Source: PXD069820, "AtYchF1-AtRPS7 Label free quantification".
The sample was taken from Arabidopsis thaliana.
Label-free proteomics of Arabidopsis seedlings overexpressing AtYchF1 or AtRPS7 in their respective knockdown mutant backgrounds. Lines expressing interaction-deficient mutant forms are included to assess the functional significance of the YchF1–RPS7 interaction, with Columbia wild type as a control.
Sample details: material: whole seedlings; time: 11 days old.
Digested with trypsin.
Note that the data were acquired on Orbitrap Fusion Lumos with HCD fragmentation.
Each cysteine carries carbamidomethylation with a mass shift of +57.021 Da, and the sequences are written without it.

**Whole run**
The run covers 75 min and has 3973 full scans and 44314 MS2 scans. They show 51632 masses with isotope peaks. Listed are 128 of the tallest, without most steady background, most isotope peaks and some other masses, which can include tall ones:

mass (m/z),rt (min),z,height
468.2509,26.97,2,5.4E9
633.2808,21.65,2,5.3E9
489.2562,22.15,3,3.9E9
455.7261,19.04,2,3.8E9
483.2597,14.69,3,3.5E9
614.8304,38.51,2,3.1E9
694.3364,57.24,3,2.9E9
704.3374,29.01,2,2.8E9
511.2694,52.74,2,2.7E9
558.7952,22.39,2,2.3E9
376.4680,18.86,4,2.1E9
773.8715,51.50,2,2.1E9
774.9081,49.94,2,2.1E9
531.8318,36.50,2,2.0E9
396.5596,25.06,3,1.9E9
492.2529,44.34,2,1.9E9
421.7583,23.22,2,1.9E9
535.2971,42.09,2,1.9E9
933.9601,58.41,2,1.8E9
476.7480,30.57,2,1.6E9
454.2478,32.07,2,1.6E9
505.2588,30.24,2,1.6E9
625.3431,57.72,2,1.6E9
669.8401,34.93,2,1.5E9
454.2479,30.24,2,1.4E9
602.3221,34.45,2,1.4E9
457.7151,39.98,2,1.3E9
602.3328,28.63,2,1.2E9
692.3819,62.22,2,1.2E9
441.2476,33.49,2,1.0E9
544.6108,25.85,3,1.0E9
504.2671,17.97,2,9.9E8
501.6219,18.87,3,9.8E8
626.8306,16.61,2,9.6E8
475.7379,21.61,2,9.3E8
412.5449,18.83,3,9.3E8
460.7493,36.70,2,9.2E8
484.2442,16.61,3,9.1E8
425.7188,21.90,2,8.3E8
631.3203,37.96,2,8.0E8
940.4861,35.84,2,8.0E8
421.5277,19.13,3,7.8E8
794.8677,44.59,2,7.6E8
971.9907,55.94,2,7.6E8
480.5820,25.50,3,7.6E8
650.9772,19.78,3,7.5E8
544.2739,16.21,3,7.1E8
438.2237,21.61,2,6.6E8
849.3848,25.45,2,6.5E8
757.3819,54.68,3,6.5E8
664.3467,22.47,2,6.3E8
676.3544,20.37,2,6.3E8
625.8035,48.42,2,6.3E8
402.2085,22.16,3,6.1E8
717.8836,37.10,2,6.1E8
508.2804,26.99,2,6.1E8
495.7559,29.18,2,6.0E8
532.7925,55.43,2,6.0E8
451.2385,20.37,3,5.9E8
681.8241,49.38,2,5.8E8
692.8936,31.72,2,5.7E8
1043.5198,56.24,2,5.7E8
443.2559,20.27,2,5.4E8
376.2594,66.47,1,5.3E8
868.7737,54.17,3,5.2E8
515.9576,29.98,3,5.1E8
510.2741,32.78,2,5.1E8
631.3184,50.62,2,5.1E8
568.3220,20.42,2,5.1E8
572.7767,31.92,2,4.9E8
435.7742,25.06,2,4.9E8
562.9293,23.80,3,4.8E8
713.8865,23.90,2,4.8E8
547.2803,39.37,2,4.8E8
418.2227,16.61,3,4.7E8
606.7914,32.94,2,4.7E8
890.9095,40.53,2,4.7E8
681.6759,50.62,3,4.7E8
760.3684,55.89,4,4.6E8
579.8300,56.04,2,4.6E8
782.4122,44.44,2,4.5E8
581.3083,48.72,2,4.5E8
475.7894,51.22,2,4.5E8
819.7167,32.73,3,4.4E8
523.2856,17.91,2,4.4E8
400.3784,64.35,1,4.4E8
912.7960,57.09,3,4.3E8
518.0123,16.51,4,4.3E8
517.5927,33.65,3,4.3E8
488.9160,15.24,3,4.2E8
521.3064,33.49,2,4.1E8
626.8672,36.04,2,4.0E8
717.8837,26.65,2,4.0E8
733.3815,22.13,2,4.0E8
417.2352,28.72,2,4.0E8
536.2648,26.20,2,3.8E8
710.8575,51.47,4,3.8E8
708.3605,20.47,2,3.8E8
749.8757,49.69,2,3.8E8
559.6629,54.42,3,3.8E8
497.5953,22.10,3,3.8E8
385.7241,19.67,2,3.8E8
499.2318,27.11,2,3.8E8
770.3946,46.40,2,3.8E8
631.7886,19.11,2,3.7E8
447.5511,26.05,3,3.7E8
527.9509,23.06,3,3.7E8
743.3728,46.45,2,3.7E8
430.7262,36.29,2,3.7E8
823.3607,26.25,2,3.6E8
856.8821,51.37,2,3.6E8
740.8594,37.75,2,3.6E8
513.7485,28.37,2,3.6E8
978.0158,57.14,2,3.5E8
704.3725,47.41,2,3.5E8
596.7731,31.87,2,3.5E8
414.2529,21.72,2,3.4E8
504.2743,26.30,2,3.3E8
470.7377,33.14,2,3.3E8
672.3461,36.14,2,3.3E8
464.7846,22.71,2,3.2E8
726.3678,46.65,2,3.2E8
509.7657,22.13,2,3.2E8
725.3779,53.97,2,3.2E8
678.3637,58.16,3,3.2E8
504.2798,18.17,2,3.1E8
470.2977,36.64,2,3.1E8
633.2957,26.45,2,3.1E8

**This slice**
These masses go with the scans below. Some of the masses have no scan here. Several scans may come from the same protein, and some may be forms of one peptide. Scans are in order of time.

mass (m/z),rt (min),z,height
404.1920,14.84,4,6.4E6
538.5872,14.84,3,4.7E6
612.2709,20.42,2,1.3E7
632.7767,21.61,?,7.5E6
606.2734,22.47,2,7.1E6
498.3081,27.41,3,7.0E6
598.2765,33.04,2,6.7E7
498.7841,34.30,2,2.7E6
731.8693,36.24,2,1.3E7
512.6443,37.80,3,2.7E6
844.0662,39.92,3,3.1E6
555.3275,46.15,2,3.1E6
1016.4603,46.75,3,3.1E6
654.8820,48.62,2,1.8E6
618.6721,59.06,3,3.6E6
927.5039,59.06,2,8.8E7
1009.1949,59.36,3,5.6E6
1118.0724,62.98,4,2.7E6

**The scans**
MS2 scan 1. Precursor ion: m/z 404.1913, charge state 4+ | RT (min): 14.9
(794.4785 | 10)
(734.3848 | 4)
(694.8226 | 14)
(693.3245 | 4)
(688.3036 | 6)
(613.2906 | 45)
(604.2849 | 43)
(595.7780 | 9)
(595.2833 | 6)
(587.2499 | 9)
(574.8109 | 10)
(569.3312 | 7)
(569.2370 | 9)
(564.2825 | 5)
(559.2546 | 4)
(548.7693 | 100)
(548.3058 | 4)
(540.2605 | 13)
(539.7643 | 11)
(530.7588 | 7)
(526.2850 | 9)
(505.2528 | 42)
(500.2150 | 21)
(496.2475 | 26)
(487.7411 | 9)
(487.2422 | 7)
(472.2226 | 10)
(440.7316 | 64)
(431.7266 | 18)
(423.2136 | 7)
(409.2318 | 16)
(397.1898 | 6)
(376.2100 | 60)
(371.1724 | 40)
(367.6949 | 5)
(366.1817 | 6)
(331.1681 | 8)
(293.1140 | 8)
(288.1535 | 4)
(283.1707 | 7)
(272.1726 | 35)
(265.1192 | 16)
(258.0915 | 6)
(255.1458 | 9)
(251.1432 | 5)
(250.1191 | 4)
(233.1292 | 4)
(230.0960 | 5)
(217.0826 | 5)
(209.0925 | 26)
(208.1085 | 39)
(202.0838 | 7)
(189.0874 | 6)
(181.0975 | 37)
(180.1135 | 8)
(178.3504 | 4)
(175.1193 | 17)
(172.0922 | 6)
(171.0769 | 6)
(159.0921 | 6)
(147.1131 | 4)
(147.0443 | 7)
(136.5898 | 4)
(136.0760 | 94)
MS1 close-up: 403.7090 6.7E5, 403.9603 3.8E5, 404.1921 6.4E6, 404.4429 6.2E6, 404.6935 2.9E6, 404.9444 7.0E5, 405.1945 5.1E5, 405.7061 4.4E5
Marked peaks:
* 175.1193 = y1 +R
* 272.1726 = y2 +P
* 136.5898 = y2++
* 409.2318 = y3 +H
* 283.1707 = y4++ +R
* 376.2100 = y5++ +W
* 251.1432 = y5+++
* 440.7316 = y6++ +E
* 505.2528 = y7++ +E
* 548.7693 = y8++ +S
* 366.1817 = y8+++
* 613.2906 = y9++ +E
* 694.8226 = y10++ +Y
* 255.1458 = y2-NH3
* 548.3058 = y4-NH3
* 734.3848 = y5-NH3
* 367.6949 = y5-NH3++
* 431.7266 = y6-H2O++
* 496.2475 = y7-H2O++
* 539.7643 = y8-H2O++
* 540.2605 = y8-NH3++
* 604.2849 = y9-H2O++
* 208.1085 = b2-H2O
* 209.0925 = b2-NH3
* 371.1724 = b3-H2O
* 500.2150 = b4-H2O
* 587.2499 = b5-H2O
* 189.0874 = int(ES-CO)
* 217.0826 = int(ES)
* 265.1192 = int(YE-CO)
* 293.1140 = int(YE)
* 136.0760 = immonium Y
* 159.0921 = immonium W
Sequence: QPYESEEWRHPR
Conf.: 99%
Not ruled out: none in contention
From: 12S seed storage protein CRC (CRC, Q96318)

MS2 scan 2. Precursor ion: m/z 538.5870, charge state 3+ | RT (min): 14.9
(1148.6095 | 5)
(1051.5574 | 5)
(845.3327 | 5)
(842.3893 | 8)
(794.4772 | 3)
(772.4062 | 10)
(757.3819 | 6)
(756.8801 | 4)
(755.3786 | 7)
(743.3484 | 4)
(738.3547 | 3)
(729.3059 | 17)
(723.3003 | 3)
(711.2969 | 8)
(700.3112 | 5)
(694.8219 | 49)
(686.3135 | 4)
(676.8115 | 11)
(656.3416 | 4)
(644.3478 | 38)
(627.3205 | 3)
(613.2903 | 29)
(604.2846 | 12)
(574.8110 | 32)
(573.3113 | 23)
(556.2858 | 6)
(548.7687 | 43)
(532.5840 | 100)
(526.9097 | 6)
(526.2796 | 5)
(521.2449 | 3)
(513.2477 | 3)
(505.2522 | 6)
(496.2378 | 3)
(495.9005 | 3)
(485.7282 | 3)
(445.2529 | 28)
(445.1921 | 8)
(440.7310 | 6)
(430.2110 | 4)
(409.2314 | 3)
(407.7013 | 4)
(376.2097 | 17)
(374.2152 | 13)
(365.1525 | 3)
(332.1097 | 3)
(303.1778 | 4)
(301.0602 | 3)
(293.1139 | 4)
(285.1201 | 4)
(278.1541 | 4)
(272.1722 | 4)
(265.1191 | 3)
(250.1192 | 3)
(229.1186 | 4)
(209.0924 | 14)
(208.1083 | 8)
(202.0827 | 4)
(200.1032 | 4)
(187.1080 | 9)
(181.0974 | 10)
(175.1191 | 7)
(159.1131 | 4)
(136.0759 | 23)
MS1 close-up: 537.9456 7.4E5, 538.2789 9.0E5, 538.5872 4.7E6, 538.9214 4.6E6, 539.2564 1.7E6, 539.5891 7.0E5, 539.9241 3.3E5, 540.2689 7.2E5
Same neutral mass as scan 1, in a different charge state and at about the same time. Recurring here: that scan's y2, y3, y5++, y6++, y7++, y8++, y9++ and y10++.
Marked peaks:
* 175.1191 = y1 +R
* 272.1722 = y2 +P
* 409.2314 = y3 +H
* 376.2097 = y5++ +WR
* 440.7310 = y6++ +E
* 505.2522 = y7++ +E
* 548.7687 = y8++ +S
* 613.2903 = y9++ +E
* 694.8219 = y10++ +Y
* 743.3484 = y11++ +P
* 495.9005 = y11+++
* 604.2846 = y9-H2O++
* 686.3135 = y10-NH3++
* 208.1083 = b2-H2O
* 209.0924 = b2-NH3
* 845.3327 = b7-H2O
* 532.5840 = parent-H2O+++
* 265.1191 = int(YE-CO)
* 293.1139 = int(YE)
* 136.0759 = immonium Y
* 496.2378 = y11+++ iso1
Sequence: QPYESEEWRHPR
Conf.: 99%
Not ruled out: none in contention
From: 12S seed storage protein CRC (CRC, Q96318)

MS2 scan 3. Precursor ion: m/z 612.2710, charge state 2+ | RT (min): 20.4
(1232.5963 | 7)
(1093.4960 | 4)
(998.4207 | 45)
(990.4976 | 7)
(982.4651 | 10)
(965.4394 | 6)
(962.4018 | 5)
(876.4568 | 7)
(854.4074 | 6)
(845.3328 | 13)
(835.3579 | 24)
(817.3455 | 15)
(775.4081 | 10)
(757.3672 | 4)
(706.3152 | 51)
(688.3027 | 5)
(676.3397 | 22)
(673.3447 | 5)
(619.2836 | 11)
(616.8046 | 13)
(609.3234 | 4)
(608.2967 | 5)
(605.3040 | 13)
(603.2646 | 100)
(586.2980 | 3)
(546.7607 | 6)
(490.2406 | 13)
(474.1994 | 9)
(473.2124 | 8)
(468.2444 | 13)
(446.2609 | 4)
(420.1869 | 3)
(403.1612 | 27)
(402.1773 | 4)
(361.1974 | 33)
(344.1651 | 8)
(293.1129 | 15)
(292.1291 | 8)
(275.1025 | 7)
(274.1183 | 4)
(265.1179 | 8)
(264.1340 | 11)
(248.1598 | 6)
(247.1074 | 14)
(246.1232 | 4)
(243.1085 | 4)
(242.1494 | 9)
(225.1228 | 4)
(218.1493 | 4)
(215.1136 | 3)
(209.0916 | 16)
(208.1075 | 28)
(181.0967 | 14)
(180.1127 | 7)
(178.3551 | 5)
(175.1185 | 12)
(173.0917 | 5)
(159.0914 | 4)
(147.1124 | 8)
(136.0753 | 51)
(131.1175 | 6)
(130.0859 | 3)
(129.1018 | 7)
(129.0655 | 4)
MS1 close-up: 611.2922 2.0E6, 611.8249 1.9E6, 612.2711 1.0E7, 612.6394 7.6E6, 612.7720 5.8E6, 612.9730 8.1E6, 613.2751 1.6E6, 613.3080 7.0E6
Marked peaks:
* 175.1185 = y1 +R
* 361.1974 = y2 +W
* 490.2406 = y3 +E
* 619.2836 = y4 +E
* 706.3152 = y5 +S
* 835.3579 = y6 +E
* 998.4207 = y7 +Y
* 473.2124 = y3-NH3
* 688.3027 = y5-H2O
* 817.3455 = y6-H2O
* 208.1075 = b2-H2O
* 209.0916 = b2-NH3
* 845.3328 = b7-H2O
* 603.2646 = parent-H2O++
* 265.1179 = int(YE-CO)
* 275.1025 = int(YE-H2O)
* 293.1129 = int(YE)
* 136.0753 = immonium Y
* 159.0914 = immonium W
Sequence: QPYESEEWR
Conf.: 99%
Not ruled out: none in contention
From: 12S seed storage protein CRC (CRC, Q96318)

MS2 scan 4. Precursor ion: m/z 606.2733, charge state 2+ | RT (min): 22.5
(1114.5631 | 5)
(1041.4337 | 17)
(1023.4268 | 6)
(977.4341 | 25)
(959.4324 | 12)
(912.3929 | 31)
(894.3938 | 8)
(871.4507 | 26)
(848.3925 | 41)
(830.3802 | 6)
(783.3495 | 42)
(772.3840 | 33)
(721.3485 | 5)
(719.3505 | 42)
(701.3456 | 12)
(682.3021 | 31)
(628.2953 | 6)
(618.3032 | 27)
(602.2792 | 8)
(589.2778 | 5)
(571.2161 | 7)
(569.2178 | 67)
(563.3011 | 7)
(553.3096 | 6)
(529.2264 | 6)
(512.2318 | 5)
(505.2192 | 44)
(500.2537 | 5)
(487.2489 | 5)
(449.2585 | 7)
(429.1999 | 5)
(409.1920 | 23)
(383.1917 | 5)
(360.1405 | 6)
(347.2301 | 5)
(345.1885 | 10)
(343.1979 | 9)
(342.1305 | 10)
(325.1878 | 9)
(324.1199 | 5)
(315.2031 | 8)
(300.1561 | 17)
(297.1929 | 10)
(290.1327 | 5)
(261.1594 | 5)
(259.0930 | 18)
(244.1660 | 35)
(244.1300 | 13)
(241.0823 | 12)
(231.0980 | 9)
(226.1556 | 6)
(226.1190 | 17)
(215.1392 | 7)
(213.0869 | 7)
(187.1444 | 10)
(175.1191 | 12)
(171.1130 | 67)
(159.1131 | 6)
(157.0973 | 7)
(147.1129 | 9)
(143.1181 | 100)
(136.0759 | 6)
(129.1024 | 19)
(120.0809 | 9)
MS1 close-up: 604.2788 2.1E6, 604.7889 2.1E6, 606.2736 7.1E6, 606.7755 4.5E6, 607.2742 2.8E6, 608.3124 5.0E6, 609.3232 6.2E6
Marked peaks:
* 175.1191 = y1 +R
* 569.2178 = y4 +CSM[Oxidation]
* 682.3021 = y5 +I
* 783.3495 = y6 +T
* 912.3929 = y7 +E
* 1041.4337 = y8 +E
* 171.1130 = b2 +GL
* 300.1561 = b3 +E
* 429.1999 = b4 +E
* 345.1885 = y3-CH4SO
* 505.2192 = y4-CH4SO
* 618.3032 = y5-CH4SO
* 719.3505 = y6-CH4SO
* 848.3925 = y7-CH4SO
* 977.4341 = y8-CH4SO
* 1023.4268 = y8-H2O
* 512.2318 = b5-H2O
* 143.1181 = a2
* 187.1444 = int(TI-CO)
* 213.0869 = int(ET-H2O)
* 215.1392 = int(TI)
* 231.0980 = int(ET)
* 241.0823 = int(EE-H2O)
* 259.0930 = int(EE)
* 342.1305 = int(EET-H2O)
* 360.1405 = int(EET)
Sequence: GLEETICSM[Oxidation]R
Conf.: 99%
Not ruled out: none in contention
From: 12S seed storage protein CRC (CRC, Q96318)

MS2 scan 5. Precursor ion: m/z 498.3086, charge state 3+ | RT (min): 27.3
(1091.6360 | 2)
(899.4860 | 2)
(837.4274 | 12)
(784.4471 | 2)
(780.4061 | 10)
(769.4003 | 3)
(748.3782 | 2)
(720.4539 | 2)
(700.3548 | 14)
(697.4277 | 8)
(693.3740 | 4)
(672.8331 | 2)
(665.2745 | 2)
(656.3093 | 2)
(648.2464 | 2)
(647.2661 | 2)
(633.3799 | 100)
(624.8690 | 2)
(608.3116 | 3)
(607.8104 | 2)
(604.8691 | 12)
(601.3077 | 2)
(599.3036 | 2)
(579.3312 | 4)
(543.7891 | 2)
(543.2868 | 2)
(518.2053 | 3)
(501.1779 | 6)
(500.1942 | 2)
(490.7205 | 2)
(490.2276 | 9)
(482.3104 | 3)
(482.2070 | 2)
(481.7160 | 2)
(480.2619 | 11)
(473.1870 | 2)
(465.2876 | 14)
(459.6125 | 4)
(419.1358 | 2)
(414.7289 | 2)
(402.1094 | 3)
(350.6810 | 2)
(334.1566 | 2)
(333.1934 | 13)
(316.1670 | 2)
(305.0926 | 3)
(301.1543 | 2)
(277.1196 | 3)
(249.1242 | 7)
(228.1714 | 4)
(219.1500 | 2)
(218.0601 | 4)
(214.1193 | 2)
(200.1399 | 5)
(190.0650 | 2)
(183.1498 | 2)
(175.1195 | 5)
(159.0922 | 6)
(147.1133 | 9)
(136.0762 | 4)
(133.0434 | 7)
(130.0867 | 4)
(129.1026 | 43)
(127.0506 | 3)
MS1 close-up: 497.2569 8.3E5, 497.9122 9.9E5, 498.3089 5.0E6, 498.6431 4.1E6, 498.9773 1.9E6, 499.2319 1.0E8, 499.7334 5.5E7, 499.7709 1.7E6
Marked peaks:
* 175.1195 = y1 +R
* 482.3104 = y4 +PPL
* 604.8691 = y10++
* 633.3799 = y11++ +G
* 697.4277 = y12++ +K
* 228.1714 = b2 +VK
* 465.2876 = y4-NH3
* 720.4539 = y6-NH3
* 624.8690 = y11-NH3++
* 1091.6360 = b10-NH3
Sequence: VKGPFQVVRPPLR
Conf.: 80%
Not ruled out: none in contention
From: 12S seed storage protein CRC (CRC, Q96318), if the peptide is right
Further peaks fit a co-eluting peptide: CGSNVFWK (2+, m/z 499.23): y1 147.1133, b2 218.0601, b3 305.0926, y2 333.1934, b4 419.1358, y3 480.2619, b5 518.2053, y4 579.3312, b6 665.2745, y5 693.3740, y6 780.4061, y7 837.4274

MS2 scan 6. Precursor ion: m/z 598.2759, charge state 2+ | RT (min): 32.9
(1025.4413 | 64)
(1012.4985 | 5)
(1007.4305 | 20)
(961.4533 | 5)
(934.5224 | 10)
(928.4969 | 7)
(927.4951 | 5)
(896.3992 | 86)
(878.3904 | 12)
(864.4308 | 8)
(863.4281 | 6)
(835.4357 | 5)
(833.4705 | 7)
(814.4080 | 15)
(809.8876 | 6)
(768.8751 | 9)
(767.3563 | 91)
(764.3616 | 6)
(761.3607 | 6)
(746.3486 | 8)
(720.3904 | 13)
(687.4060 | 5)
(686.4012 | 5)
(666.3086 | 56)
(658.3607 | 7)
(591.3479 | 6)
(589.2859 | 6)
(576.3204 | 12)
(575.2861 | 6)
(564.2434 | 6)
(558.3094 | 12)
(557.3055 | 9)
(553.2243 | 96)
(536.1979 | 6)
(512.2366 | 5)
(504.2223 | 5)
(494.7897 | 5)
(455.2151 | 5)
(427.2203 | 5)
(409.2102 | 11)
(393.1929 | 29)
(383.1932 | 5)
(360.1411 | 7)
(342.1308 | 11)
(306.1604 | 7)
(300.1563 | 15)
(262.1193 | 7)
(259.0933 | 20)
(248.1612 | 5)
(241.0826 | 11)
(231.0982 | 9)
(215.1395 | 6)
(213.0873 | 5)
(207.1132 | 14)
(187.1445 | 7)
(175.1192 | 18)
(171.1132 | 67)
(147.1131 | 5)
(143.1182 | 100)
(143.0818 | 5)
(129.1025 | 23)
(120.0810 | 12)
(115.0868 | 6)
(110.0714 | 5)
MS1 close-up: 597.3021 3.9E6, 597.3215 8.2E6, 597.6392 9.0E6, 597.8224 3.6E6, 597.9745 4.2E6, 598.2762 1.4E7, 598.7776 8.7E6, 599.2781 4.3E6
Compared with scan 4, this peptide measures about 15.99 Da lighter. The peaks in common include that scan's b2, b3 and y1. Shifted by that mass: scan 4's y4 to 553.2243, y5 to 666.3086, y6 to 767.3563, y7 to 896.3992, y8 to 1025.4413.
Marked peaks:
* 175.1192 = y1 +R
* 306.1604 = y2 +M
* 393.1929 = y3 +S
* 553.2243 = y4 +C
* 666.3086 = y5 +I
* 767.3563 = y6 +T
* 896.3992 = y7 +E
* 1025.4413 = y8 +E
* 171.1132 = b2 +GL
* 300.1563 = b3 +E
* 536.1979 = y4-NH3
* 878.3904 = y7-H2O
* 1007.4305 = y8-H2O
* 504.2223 = y8-H2O++
* 512.2366 = b5-H2O
* 143.1182 = a2
* 187.1445 = int(TI-CO)
* 213.0873 = int(ET-H2O)
* 215.1395 = int(TI)
* 231.0982 = int(ET)
* 241.0826 = int(EE-H2O)
* 259.0933 = int(EE)
* 342.1308 = int(EET-H2O)
* 360.1411 = int(EET)
Sequence: GLEETICSMR
Conf.: 99%
Not ruled out: none in contention
From: 12S seed storage protein CRC (CRC, Q96318)

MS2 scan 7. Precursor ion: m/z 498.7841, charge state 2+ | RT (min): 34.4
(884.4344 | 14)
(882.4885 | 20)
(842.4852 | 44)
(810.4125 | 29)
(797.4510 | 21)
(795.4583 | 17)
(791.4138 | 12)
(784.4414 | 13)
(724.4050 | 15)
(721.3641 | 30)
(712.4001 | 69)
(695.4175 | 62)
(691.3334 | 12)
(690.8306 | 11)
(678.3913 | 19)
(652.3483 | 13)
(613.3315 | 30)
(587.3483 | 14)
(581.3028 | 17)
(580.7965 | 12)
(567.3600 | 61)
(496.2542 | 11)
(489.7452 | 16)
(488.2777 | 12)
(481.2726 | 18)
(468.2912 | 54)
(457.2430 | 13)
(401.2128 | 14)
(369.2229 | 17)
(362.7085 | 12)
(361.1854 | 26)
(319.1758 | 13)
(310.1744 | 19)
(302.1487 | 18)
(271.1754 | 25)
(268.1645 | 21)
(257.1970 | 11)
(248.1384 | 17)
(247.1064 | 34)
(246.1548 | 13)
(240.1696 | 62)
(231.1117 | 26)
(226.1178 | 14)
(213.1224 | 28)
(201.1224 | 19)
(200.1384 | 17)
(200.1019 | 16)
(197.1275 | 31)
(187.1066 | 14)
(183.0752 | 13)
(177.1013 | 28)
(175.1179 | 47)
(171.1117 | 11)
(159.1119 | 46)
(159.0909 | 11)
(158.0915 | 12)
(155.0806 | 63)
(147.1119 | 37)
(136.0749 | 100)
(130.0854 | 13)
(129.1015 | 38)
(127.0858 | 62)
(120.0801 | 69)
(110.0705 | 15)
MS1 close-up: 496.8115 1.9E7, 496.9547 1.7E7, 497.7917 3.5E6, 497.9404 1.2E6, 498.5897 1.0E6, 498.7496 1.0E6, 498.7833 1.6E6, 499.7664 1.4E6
Marked peaks:
* 213.1224 = y2 +PP
* 369.2229 = y3 +R
* 468.2912 = y4 +V
* 567.3600 = y5 +V
* 695.4175 = y6 +Q
* 842.4852 = y7 +F
* 155.0806 = b2 +GP
* 302.1487 = b3 +F
* 784.4414 = b7
* 678.3913 = y6-NH3
* 127.0858 = a2
* 120.0801 = immonium F
Sequence: GPFQVVRPP
Conf.: 99%
Not ruled out: none in contention
From: 12S seed storage protein CRC (CRC, Q96318)

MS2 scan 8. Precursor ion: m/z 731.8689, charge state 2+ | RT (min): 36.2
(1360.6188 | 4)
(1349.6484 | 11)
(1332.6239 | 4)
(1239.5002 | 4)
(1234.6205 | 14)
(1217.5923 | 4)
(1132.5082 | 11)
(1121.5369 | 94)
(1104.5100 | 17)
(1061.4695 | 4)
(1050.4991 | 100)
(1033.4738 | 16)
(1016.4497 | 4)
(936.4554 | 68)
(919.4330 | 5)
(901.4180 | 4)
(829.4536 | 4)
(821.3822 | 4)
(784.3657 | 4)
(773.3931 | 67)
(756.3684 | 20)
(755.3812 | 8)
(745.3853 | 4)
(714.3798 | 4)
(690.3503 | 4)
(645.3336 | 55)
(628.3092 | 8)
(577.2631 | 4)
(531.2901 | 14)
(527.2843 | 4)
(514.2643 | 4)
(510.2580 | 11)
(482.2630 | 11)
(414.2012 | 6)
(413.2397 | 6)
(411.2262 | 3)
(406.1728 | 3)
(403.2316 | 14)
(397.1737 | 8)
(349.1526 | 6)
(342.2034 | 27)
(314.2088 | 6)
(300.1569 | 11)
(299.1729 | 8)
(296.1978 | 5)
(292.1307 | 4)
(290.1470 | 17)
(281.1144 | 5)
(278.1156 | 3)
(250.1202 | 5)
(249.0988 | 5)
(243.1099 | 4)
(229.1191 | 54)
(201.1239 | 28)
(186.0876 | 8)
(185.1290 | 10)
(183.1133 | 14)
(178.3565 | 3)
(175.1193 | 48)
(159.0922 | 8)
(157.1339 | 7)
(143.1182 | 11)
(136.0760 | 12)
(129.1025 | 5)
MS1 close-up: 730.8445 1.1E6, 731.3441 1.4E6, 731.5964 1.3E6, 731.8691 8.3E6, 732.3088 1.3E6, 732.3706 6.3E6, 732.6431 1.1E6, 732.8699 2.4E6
Marked peaks:
* 175.1193 = y1 +R
* 290.1470 = y2 +D
* 403.2316 = y3 +L
* 531.2901 = y4 +Q
* 645.3336 = y5 +N
* 773.3931 = y6 +Q
* 936.4554 = y7 +Y
* 1050.4991 = y8 +N
* 1121.5369 = y9 +A
* 1234.6205 = y10 +I
* 1349.6484 = y11 +D
* 229.1191 = b2 +LD
* 342.2034 = b3 +I
* 413.2397 = b4 +A
* 527.2843 = b5 +N
* 690.3503 = b6 +Y
* 514.2643 = y4-NH3
* 628.3092 = y5-NH3
* 755.3812 = y6-H2O
* 756.3684 = y6-NH3
* 919.4330 = y7-NH3
* 1033.4738 = y8-NH3
* 1104.5100 = y9-NH3
* 1217.5923 = y10-NH3
* 1332.6239 = y11-NH3
* 510.2580 = b5-NH3
* 201.1239 = a2
* 314.2088 = a3
* 157.1339 = int(IA-CO)
* 185.1290 = int(IA)
* 186.0876 = int(AN)
* 243.1099 = int(QN)
* 250.1202 = int(NY-CO)
* 278.1156 = int(NY)
* 292.1307 = int(YQ)
* 299.1729 = int(IAN)
* 300.1569 = int(DIA)
* 349.1526 = int(ANY)
* 406.1728 = int(NYQ)
* 414.2012 = int(DIAN)
* 136.0760 = immonium Y
Sequence: LDIANYQNQLDR
Conf.: 99%
Not ruled out: none in contention
From: 12S seed storage protein CRC (CRC, Q96318)

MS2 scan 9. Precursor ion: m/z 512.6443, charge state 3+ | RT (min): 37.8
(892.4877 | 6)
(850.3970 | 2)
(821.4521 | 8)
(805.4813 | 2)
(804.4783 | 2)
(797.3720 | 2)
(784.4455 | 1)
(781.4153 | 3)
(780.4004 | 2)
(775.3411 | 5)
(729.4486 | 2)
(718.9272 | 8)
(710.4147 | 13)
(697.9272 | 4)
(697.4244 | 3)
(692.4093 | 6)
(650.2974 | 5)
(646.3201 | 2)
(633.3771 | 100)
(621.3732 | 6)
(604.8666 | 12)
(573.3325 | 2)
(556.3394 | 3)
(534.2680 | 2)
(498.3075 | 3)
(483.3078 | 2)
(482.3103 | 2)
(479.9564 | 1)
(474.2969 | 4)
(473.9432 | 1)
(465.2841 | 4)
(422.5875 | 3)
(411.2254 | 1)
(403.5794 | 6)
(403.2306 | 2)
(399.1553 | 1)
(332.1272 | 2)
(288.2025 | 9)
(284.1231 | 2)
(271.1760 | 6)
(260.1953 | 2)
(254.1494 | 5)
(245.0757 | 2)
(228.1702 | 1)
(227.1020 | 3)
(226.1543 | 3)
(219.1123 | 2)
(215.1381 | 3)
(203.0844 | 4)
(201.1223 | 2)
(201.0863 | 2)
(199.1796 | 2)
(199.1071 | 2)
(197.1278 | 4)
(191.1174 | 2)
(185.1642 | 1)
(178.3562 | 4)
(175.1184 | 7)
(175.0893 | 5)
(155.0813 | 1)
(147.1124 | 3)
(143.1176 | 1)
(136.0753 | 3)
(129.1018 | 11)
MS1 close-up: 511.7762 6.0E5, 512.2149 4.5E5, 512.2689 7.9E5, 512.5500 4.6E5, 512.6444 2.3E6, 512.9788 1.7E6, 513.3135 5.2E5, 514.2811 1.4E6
Marked peaks:
* 175.1184 = y1 +R
* 288.2025 = y2 +L
* 482.3103 = y4 +PP
* 556.3394 = y9++
* 604.8666 = y10++ +P
* 403.5794 = y10+++
* 633.3771 = y11++ +G
* 422.5875 = y11+++
* 718.9272 = y12++ +K[Carbamyl]
* 271.1760 = b2 +VK[Carbamyl]
* 465.2841 = y4-NH3
* 474.2969 = y8-NH3++
* 710.4147 = y12-NH3++
* 254.1494 = b2-NH3
* 155.0813 = int(GP)
Sequence: VK[Carbamyl]GPFQVVRPPLR
Conf.: 80%
Not ruled out: [Carbamyl]-VKGPFQVVRPPLR (10%)
Too few site-determining ions to place the modification firmly.
From: 12S seed storage protein CRC (CRC, Q96318)

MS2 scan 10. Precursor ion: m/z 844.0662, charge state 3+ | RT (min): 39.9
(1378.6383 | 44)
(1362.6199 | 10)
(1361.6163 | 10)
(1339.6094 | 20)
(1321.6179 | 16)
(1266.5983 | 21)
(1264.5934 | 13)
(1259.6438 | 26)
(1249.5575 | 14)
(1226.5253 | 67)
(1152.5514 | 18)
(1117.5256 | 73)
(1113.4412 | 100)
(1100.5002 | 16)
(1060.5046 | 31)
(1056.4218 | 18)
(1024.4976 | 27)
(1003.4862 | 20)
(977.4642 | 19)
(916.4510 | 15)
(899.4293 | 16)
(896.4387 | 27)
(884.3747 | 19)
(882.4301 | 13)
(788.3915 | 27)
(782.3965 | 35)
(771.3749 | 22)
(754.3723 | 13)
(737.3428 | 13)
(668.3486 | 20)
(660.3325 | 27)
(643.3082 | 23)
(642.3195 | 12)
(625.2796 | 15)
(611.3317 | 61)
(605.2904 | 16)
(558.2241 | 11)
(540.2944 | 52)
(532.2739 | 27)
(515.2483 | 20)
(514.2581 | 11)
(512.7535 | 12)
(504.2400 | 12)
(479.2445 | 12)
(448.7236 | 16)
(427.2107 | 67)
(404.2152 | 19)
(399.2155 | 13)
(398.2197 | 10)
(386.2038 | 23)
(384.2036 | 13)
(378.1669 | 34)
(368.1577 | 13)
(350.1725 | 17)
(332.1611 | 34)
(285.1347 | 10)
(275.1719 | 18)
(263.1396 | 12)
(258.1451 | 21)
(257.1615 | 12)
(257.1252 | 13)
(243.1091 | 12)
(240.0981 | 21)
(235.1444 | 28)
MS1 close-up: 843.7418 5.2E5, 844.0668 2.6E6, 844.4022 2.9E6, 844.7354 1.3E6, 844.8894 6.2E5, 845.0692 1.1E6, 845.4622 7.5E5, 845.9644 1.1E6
Marked peaks:
* 275.1719 = y2 +QK
* 404.2152 = y3 +E
* 532.2739 = y4 +Q
* 660.3325 = y5 +Q
* 788.3915 = y6 +Q
* 916.4510 = y7 +Q
* 1003.4862 = y8 +S
* 1060.5046 = y9 +G
* 1117.5256 = y10 +G
* 1264.5934 = y11 +F
* 1321.6179 = y12 +G
* 1378.6383 = y13 +G
* 427.2107 = b3 +[Carbamyl]-VFH
* 540.2944 = b4 +L
* 611.3317 = b5 +A
* 668.3486 = b6 +G
* 782.3965 = b7 +N
* 896.4387 = b8 +N
* 448.7236 = b8++
* 1024.4976 = b9 +Q
* 512.7535 = b9++
* 1152.5514 = b10 +Q
* 605.2904 = b11++ +G
* 1266.5983 = b12 +G
* 257.1615 = y2-H2O
* 258.1451 = y2-NH3
* 386.2038 = y3-H2O
* 514.2581 = y4-H2O
* 515.2483 = y4-NH3
* 642.3195 = y5-H2O
* 643.3082 = y5-NH3
* 899.4293 = y7-NH3
* 1100.5002 = y10-NH3
* 1361.6163 = y13-NH3
* 504.2400 = b9-NH3++
* 399.2155 = a3
* 243.1091 = int(NQ)
* 257.1252 = int(QQ)
* 285.1347 = int(FH)
* 398.2197 = int(FHL)
* 1362.6199 = y13-NH3 iso1
Sequence: [Carbamyl]-VFHLAGNNQQGGFGGSQQQQEQK
Conf.: 90%
Not ruled out: none in contention
From: 12S seed storage protein CRC (CRC, Q96318)

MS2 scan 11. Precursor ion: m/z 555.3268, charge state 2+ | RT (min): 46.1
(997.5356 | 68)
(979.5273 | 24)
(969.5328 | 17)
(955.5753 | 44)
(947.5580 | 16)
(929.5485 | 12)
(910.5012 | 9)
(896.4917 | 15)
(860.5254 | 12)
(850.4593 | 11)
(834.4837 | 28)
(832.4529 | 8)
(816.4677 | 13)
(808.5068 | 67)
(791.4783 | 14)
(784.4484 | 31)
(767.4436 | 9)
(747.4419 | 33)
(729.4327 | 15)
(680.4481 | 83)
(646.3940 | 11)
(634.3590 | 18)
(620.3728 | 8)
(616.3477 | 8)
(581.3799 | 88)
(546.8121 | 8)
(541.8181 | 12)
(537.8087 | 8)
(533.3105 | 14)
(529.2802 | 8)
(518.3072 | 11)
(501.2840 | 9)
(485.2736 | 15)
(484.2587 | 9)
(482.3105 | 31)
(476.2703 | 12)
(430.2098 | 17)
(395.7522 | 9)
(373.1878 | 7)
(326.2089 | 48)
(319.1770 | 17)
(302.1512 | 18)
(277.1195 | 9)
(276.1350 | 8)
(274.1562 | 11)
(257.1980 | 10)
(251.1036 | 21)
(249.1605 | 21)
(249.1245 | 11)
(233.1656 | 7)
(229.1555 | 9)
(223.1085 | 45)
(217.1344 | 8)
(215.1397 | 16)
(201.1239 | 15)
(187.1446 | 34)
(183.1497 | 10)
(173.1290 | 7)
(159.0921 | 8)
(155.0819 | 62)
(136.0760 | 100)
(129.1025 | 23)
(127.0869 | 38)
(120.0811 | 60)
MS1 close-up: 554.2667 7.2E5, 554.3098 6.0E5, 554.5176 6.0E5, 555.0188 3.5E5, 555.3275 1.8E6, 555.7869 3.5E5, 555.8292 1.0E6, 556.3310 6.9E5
Relative to scan 7, the neutral mass is about 113.09 Da heavier. Recurring here: scan 7's b2, b3 and b7. Moved by the same mass: that scan's y2 to 326.2089 (y3 here), y3 to 482.3105 (y4 here), y4 to 581.3799 (y5 here), y5 to 680.4481 (y6 here), y6 to 808.5068 (y7 here).
Marked peaks:
* 229.1555 = y2 +PL
* 326.2089 = y3 +P
* 482.3105 = y4 +R
* 581.3799 = y5 +V
* 680.4481 = y6 +V
* 808.5068 = y7 +Q
* 955.5753 = y8 +F
* 155.0819 = b2 +GP
* 302.1512 = b3 +F
* 430.2098 = b4 +Q
* 529.2802 = b5 +V
* 784.4484 = b7 +VR
* 791.4783 = y7-NH3
* 518.3072 = y9-NH3++
* 127.0869 = a2
* 274.1562 = a3
* 501.2840 = a5
* 546.8121 = parent-NH3++
* 276.1350 = int(FQ)
* 373.1878 = int(PFQ)
* 120.0811 = immonium F
Sequence: GPFQVVRPPL
Conf.: 99%
Not ruled out: none in contention
From: 12S seed storage protein CRC (CRC, Q96318)

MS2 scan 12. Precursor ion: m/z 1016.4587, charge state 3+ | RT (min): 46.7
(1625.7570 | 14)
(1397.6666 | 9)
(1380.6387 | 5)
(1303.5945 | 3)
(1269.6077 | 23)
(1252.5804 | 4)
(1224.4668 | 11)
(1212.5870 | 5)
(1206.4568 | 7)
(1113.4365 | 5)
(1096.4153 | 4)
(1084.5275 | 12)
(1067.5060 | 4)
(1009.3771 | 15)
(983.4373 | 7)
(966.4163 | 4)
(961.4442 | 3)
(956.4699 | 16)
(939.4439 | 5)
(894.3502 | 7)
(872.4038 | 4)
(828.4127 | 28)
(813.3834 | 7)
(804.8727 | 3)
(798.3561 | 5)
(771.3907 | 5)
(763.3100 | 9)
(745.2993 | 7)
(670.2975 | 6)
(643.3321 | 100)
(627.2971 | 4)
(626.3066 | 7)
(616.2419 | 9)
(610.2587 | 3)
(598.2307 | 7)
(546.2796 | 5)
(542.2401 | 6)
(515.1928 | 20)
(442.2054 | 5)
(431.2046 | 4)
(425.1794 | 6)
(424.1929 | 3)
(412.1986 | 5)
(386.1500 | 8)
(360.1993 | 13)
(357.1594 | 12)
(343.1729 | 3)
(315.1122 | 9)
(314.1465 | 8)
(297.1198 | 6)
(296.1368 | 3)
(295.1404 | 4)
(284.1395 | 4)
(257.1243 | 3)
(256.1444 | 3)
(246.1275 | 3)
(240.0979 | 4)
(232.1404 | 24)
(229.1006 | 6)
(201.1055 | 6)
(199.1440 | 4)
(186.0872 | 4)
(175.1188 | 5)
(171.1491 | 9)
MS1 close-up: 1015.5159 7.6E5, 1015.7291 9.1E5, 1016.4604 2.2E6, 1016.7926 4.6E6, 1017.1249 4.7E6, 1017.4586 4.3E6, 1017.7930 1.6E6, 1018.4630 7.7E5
Marked peaks:
* 175.1188 = y1 +R
* 232.1404 = y2 +G
* 360.1993 = y3 +Q
* 546.2796 = y4 +W
* 643.3321 = y5 +P
* 771.3907 = y6 +Q
* 828.4127 = y7 +G
* 956.4699 = y8 +Q
* 1084.5275 = y9 +Q
* 1212.5870 = y10 +Q
* 1269.6077 = y11 +G
* 1397.6666 = y12 +Q
* 1625.7570 = y14 +PM
* 813.3834 = y14++
* 983.4373 = y26+++
* 199.1440 = b2 +VV
* 961.4442 = b9
* 343.1729 = y3-NH3
* 626.3066 = y5-NH3
* 939.4439 = y8-NH3
* 1067.5060 = y9-NH3
* 1252.5804 = y11-NH3
* 1380.6387 = y12-NH3
* 804.8727 = y14-NH3++
* 171.1491 = a2
* 186.0872 = int(QG)
* 201.1055 = int(PM-CO)
* 229.1006 = int(PM)
* 256.1444 = int(PW-CO)
* 257.1243 = int(QQ)
* 284.1395 = int(PW)
* 314.1465 = int(QGQ)
* 315.1122 = int(PGC)
* 357.1594 = int(QPM)
* 386.1500 = int(PGCA)
* 412.1986 = int(QPW)
* 442.2054 = int(QGQQ)
* 515.1928 = int(PGCAE)
* 542.2401 = int(PMQGQ)
* 616.2419 = int(PGCAET)
* 670.2975 = int(PMQGQQ)
Sequence: VVPGCAETFMDSQPMQGQQQGQPWQGR
Conf.: 99%
Not ruled out: none in contention
From: 12S seed storage protein CRC (CRC, Q96318)

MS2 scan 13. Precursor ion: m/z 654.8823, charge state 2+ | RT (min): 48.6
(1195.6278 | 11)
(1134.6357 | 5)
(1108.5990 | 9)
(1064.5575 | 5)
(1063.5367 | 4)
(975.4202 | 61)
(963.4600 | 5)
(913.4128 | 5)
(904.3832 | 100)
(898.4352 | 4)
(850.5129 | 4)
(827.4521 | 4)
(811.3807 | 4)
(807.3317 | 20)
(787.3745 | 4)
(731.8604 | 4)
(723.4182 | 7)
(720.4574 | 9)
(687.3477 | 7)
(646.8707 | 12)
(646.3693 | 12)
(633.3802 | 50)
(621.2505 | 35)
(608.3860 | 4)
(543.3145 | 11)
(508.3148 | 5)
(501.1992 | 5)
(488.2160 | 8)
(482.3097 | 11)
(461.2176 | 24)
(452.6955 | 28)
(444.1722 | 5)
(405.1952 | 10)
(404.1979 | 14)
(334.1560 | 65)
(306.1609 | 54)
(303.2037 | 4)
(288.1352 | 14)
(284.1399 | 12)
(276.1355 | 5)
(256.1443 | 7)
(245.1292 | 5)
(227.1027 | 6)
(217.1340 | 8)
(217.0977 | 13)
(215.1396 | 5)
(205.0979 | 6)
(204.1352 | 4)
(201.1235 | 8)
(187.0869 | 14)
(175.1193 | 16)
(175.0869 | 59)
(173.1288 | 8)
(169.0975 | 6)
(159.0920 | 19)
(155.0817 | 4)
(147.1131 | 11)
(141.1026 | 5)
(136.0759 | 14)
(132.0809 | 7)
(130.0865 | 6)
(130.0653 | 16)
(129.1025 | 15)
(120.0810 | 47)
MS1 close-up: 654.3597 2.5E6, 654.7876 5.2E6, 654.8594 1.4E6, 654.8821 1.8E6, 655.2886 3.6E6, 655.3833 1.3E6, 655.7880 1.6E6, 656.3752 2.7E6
Marked peaks: no ion series assigned
Sequence: no peptide assigned

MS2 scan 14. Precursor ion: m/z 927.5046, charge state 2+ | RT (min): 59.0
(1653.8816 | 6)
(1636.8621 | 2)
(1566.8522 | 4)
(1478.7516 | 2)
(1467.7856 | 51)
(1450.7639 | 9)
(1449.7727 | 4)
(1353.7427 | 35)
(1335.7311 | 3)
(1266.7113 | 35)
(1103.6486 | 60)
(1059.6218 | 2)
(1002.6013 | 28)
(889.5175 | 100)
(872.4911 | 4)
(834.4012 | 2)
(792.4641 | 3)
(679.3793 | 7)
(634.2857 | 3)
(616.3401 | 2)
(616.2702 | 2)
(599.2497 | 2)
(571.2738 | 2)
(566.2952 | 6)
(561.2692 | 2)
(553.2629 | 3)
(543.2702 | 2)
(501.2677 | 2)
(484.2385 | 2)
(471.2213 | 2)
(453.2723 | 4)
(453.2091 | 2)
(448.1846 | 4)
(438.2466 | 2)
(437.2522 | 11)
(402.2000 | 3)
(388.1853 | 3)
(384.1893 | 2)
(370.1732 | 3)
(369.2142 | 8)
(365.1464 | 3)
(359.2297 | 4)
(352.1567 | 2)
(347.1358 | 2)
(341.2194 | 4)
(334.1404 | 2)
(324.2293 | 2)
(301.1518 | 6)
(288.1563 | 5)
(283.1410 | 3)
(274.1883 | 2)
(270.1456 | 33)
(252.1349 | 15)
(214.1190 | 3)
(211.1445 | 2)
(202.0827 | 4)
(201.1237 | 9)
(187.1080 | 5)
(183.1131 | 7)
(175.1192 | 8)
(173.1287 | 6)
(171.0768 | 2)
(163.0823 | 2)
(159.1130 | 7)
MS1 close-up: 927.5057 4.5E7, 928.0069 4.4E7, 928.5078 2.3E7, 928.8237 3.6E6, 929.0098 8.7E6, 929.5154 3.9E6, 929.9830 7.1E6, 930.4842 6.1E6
Marked peaks:
* 175.1192 = y1 +R
* 274.1883 = y2 +V
* 437.2522 = y3 +Y
* 566.2952 = y4 +E
* 679.3793 = y5 +L
* 792.4641 = y6 +I
* 889.5175 = y7 +P
* 1002.6013 = y8 +L
* 1103.6486 = y9 +T
* 1266.7113 = y10 +Y
* 1353.7427 = y11 +S
* 1467.7856 = y12 +N
* 1566.8522 = y13 +V
* 1653.8816 = y14 +S
* 201.1237 = b2 +VT
* 288.1563 = b3 +S
* 501.2677 = b5 +VN
* 872.4911 = y7-NH3
* 1335.7311 = y11-H2O
* 1449.7727 = y12-H2O
* 1450.7639 = y12-NH3
* 1636.8621 = y14-NH3
* 183.1131 = b2-H2O
* 270.1456 = b3-H2O
* 369.2142 = b4-H2O
* 484.2385 = b5-NH3
* 571.2738 = b6-NH3
* 834.4012 = b8-H2O
* 173.1287 = a2
* 159.1130 = int(SV-CO)
* 187.1080 = int(SV)
* 202.0827 = int(NS)
* 211.1445 = int(LP)
* 214.1190 = int(VN)
* 283.1410 = int(SVN-H2O)
* 301.1518 = int(SVN)
* 324.2293 = int(LPI)
* 347.1358 = int(NSY-H2O)
* 365.1464 = int(NSY)
* 388.1853 = int(SVNS)
* 402.2000 = int(TSVN)
* 453.2723 = int(PILE)
* 616.3401 = int(PILEY)
Sequence: VTSVNSYTLPILEYVR
Conf.: 99%
Not ruled out: none in contention
From: 12S seed storage protein CRC (CRC, Q96318)

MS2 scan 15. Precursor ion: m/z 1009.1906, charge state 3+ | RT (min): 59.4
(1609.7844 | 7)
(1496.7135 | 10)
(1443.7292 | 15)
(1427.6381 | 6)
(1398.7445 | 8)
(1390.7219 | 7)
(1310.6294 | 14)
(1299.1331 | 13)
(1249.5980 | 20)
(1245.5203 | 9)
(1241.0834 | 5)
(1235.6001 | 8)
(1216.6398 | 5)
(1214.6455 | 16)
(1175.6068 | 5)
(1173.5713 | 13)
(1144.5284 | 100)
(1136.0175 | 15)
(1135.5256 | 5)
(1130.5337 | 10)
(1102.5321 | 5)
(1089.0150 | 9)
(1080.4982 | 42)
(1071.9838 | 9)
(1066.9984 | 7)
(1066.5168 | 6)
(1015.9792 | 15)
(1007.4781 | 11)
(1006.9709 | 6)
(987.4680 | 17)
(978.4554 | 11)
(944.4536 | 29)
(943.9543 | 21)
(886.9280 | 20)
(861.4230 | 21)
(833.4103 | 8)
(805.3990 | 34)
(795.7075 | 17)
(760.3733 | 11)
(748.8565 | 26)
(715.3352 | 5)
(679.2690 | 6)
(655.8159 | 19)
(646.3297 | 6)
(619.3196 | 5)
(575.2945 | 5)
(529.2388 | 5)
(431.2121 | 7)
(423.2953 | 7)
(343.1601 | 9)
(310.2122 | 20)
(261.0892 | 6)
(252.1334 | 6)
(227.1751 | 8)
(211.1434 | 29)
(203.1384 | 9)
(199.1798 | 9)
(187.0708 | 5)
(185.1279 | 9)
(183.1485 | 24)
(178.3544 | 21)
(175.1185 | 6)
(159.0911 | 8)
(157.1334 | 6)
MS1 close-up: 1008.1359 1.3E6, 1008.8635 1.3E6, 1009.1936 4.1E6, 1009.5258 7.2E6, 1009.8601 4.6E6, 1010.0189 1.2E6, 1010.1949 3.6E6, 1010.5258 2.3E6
Marked peaks:
* 203.1384 = y2 +AL
* 575.2945 = b5
* 646.3297 = b6 +A
* 760.3733 = b7 +N
* 861.4230 = b8 +T
* 431.2121 = b8++
* 1102.5321 = b11 +PGS
* 1173.5713 = b12 +A
* 1310.6294 = b13 +H
* 655.8159 = b13++
* 1496.7135 = b14 +W
* 748.8565 = b14++
* 1609.7844 = b15 +I
* 805.3990 = b15++
* 886.9280 = b16++ +Y
* 943.9543 = b17++ +N
* 987.4680 = b18++ +S
* 1015.9792 = b19++ +G
* 1080.4982 = b20++ +E
* 1144.5284 = b21++ +Q
* 1249.5980 = b23++ +PL
* 1299.1331 = b24++ +V
* 185.1279 = y2-H2O
* 978.4554 = b18-H2O++
* 1006.9709 = b19-H2O++
* 1007.4781 = b19-NH3++
* 1071.9838 = b20-NH3++
* 1135.5256 = b21-H2O++
* 1136.0175 = b21-NH3++
* 1241.0834 = b23-NH3++
* 183.1485 = int(PL-CO)
* 187.0708 = int(GE)
* 199.1798 = int(II-CO)
* 211.1434 = int(PL)
* 227.1751 = int(II)
* 310.2122 = int(PLV)
* 343.1601 = int(TPGS)
* 423.2953 = int(PLVI)
* 159.0911 = immonium W
* 944.4536 = b17++ iso1
Sequence: RGDVFANTPGSAHWIYNSGEQPLVIIAL
Conf.: 99%
Not ruled out: none in contention
From: 12S seed storage protein CRC (CRC, Q96318)

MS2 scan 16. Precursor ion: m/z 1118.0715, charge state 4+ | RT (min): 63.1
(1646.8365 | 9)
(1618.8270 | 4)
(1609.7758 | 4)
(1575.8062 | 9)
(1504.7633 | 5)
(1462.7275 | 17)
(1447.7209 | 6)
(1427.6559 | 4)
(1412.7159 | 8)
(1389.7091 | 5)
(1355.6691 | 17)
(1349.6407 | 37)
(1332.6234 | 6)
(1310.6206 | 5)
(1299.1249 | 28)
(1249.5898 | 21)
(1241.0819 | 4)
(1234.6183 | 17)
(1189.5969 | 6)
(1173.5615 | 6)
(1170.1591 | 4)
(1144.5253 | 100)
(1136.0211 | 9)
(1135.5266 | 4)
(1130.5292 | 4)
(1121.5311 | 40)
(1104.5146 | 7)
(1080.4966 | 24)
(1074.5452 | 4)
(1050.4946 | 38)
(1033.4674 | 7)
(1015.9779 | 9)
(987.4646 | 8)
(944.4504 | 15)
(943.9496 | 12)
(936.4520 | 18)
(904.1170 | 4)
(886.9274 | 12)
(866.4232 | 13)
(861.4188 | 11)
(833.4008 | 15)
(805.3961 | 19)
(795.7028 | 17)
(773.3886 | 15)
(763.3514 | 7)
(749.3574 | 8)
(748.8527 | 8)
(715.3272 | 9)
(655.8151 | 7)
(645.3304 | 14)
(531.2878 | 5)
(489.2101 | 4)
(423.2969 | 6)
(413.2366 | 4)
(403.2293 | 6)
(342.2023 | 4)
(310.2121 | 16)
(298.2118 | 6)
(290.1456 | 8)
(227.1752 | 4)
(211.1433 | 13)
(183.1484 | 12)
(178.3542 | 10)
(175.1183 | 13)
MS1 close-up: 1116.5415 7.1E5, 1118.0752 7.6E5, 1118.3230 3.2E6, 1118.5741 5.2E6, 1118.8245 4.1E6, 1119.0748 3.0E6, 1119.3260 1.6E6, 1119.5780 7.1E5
Compared with scan 15, this peptide measures about 1443.71 Da heavier. Shared peaks include that scan's b16++, b17++, b18++, b19++, b20++, b21++, b23++ and b24++. Shifted by that mass: scan 15's y2 to 1646.8365 (y14 here).
Marked peaks:
* 175.1183 = y1 +R
* 290.1456 = y2 +D
* 403.2293 = y3 +L
* 531.2878 = y4 +Q
* 645.3304 = y5 +N
* 773.3886 = y6 +Q
* 936.4520 = y7 +Y
* 1050.4946 = y8 +N
* 1121.5311 = y9 +A
* 1234.6183 = y10 +I
* 1349.6407 = y11 +D
* 1462.7275 = y12 +L
* 1575.8062 = y13 +L
* 1646.8365 = y14 +A
* 861.4188 = b8
* 1173.5615 = b12
* 1310.6206 = b13 +H
* 655.8151 = b13++
* 748.8527 = b14++ +W
* 1609.7758 = b15 +I
* 805.3961 = b15++
* 886.9274 = b16++ +Y
* 943.9496 = b17++ +N
* 987.4646 = b18++ +S
* 1015.9779 = b19++ +G
* 1080.4966 = b20++ +E
* 1144.5253 = b21++ +Q
* 763.3514 = b21+++
* 795.7028 = b22+++ +P
* 1249.5898 = b23++ +L
* 833.4008 = b23+++
* 1299.1249 = b24++ +V
* 866.4232 = b24+++
* 1355.6691 = b25++ +I
* 904.1170 = b25+++
* 1447.7209 = b27++ +IA
* 1033.4674 = y8-NH3
* 1104.5146 = y9-NH3
* 1332.6234 = y11-NH3
* 1135.5266 = b21-H2O++
* 1136.0211 = b21-NH3++
* 1241.0819 = b23-NH3++
* 183.1484 = int(PL-CO)
* 211.1433 = int(PL)
* 227.1752 = int(II)
* 298.2118 = int(IIA)
* 310.2121 = int(PLV)
* 342.2023 = int(LLD)
* 413.2366 = int(ALLD)
* 423.2969 = int(PLVI)
* 749.3574 = b14++ iso1
* 944.4504 = b17++ iso1
Sequence: RGDVFANTPGSAHWIYNSGEQPLVIIALLDIANYQNQLDR
Conf.: 99%
Not ruled out: none in contention
From: 12S seed storage protein CRC (CRC, Q96318)

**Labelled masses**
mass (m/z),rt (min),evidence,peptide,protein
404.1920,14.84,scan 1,QPYESEEWRHPR,CRC
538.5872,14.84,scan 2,QPYESEEWRHPR,CRC
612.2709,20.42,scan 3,QPYESEEWR,CRC
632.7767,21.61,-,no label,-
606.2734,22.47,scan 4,GLEETICSM[Oxidation]R,CRC
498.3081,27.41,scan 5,VKGPFQVVRPPLR (uncertain),"CRC, if the peptide is right"
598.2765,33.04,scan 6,GLEETICSMR,CRC
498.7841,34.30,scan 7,GPFQVVRPP,CRC
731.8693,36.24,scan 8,LDIANYQNQLDR,CRC
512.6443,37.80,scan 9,VK[Carbamyl]GPFQVVRPPLR (site uncertain),CRC
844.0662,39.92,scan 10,[Carbamyl]-VFHLAGNNQQGGFGGSQQQQEQK,CRC
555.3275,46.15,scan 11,GPFQVVRPPL,CRC
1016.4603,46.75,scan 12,VVPGCAETFMDSQPMQGQQQGQPWQGR,CRC
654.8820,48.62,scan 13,no label,-
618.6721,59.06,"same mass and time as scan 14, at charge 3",VTSVNSYTLPILEYVR,CRC
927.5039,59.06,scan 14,VTSVNSYTLPILEYVR,CRC
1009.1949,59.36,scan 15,RGDVFANTPGSAHWIYNSGEQPLVIIAL,CRC
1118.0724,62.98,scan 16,RGDVFANTPGSAHWIYNSGEQPLVIIALLDIANYQNQLDR,CRC

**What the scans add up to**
- Scans 1, 2, 3, 4, 6, 7, 8, 9, 10, 11, 12, 14, 15 and 16: 12 peptides of 12S seed storage protein CRC (CRC, Q96318). These scans cover residues 109-135, 201-240, 244-266, 304-328, 334-343 and 364-379 of its 524 residues. Scan 5 may belong here too.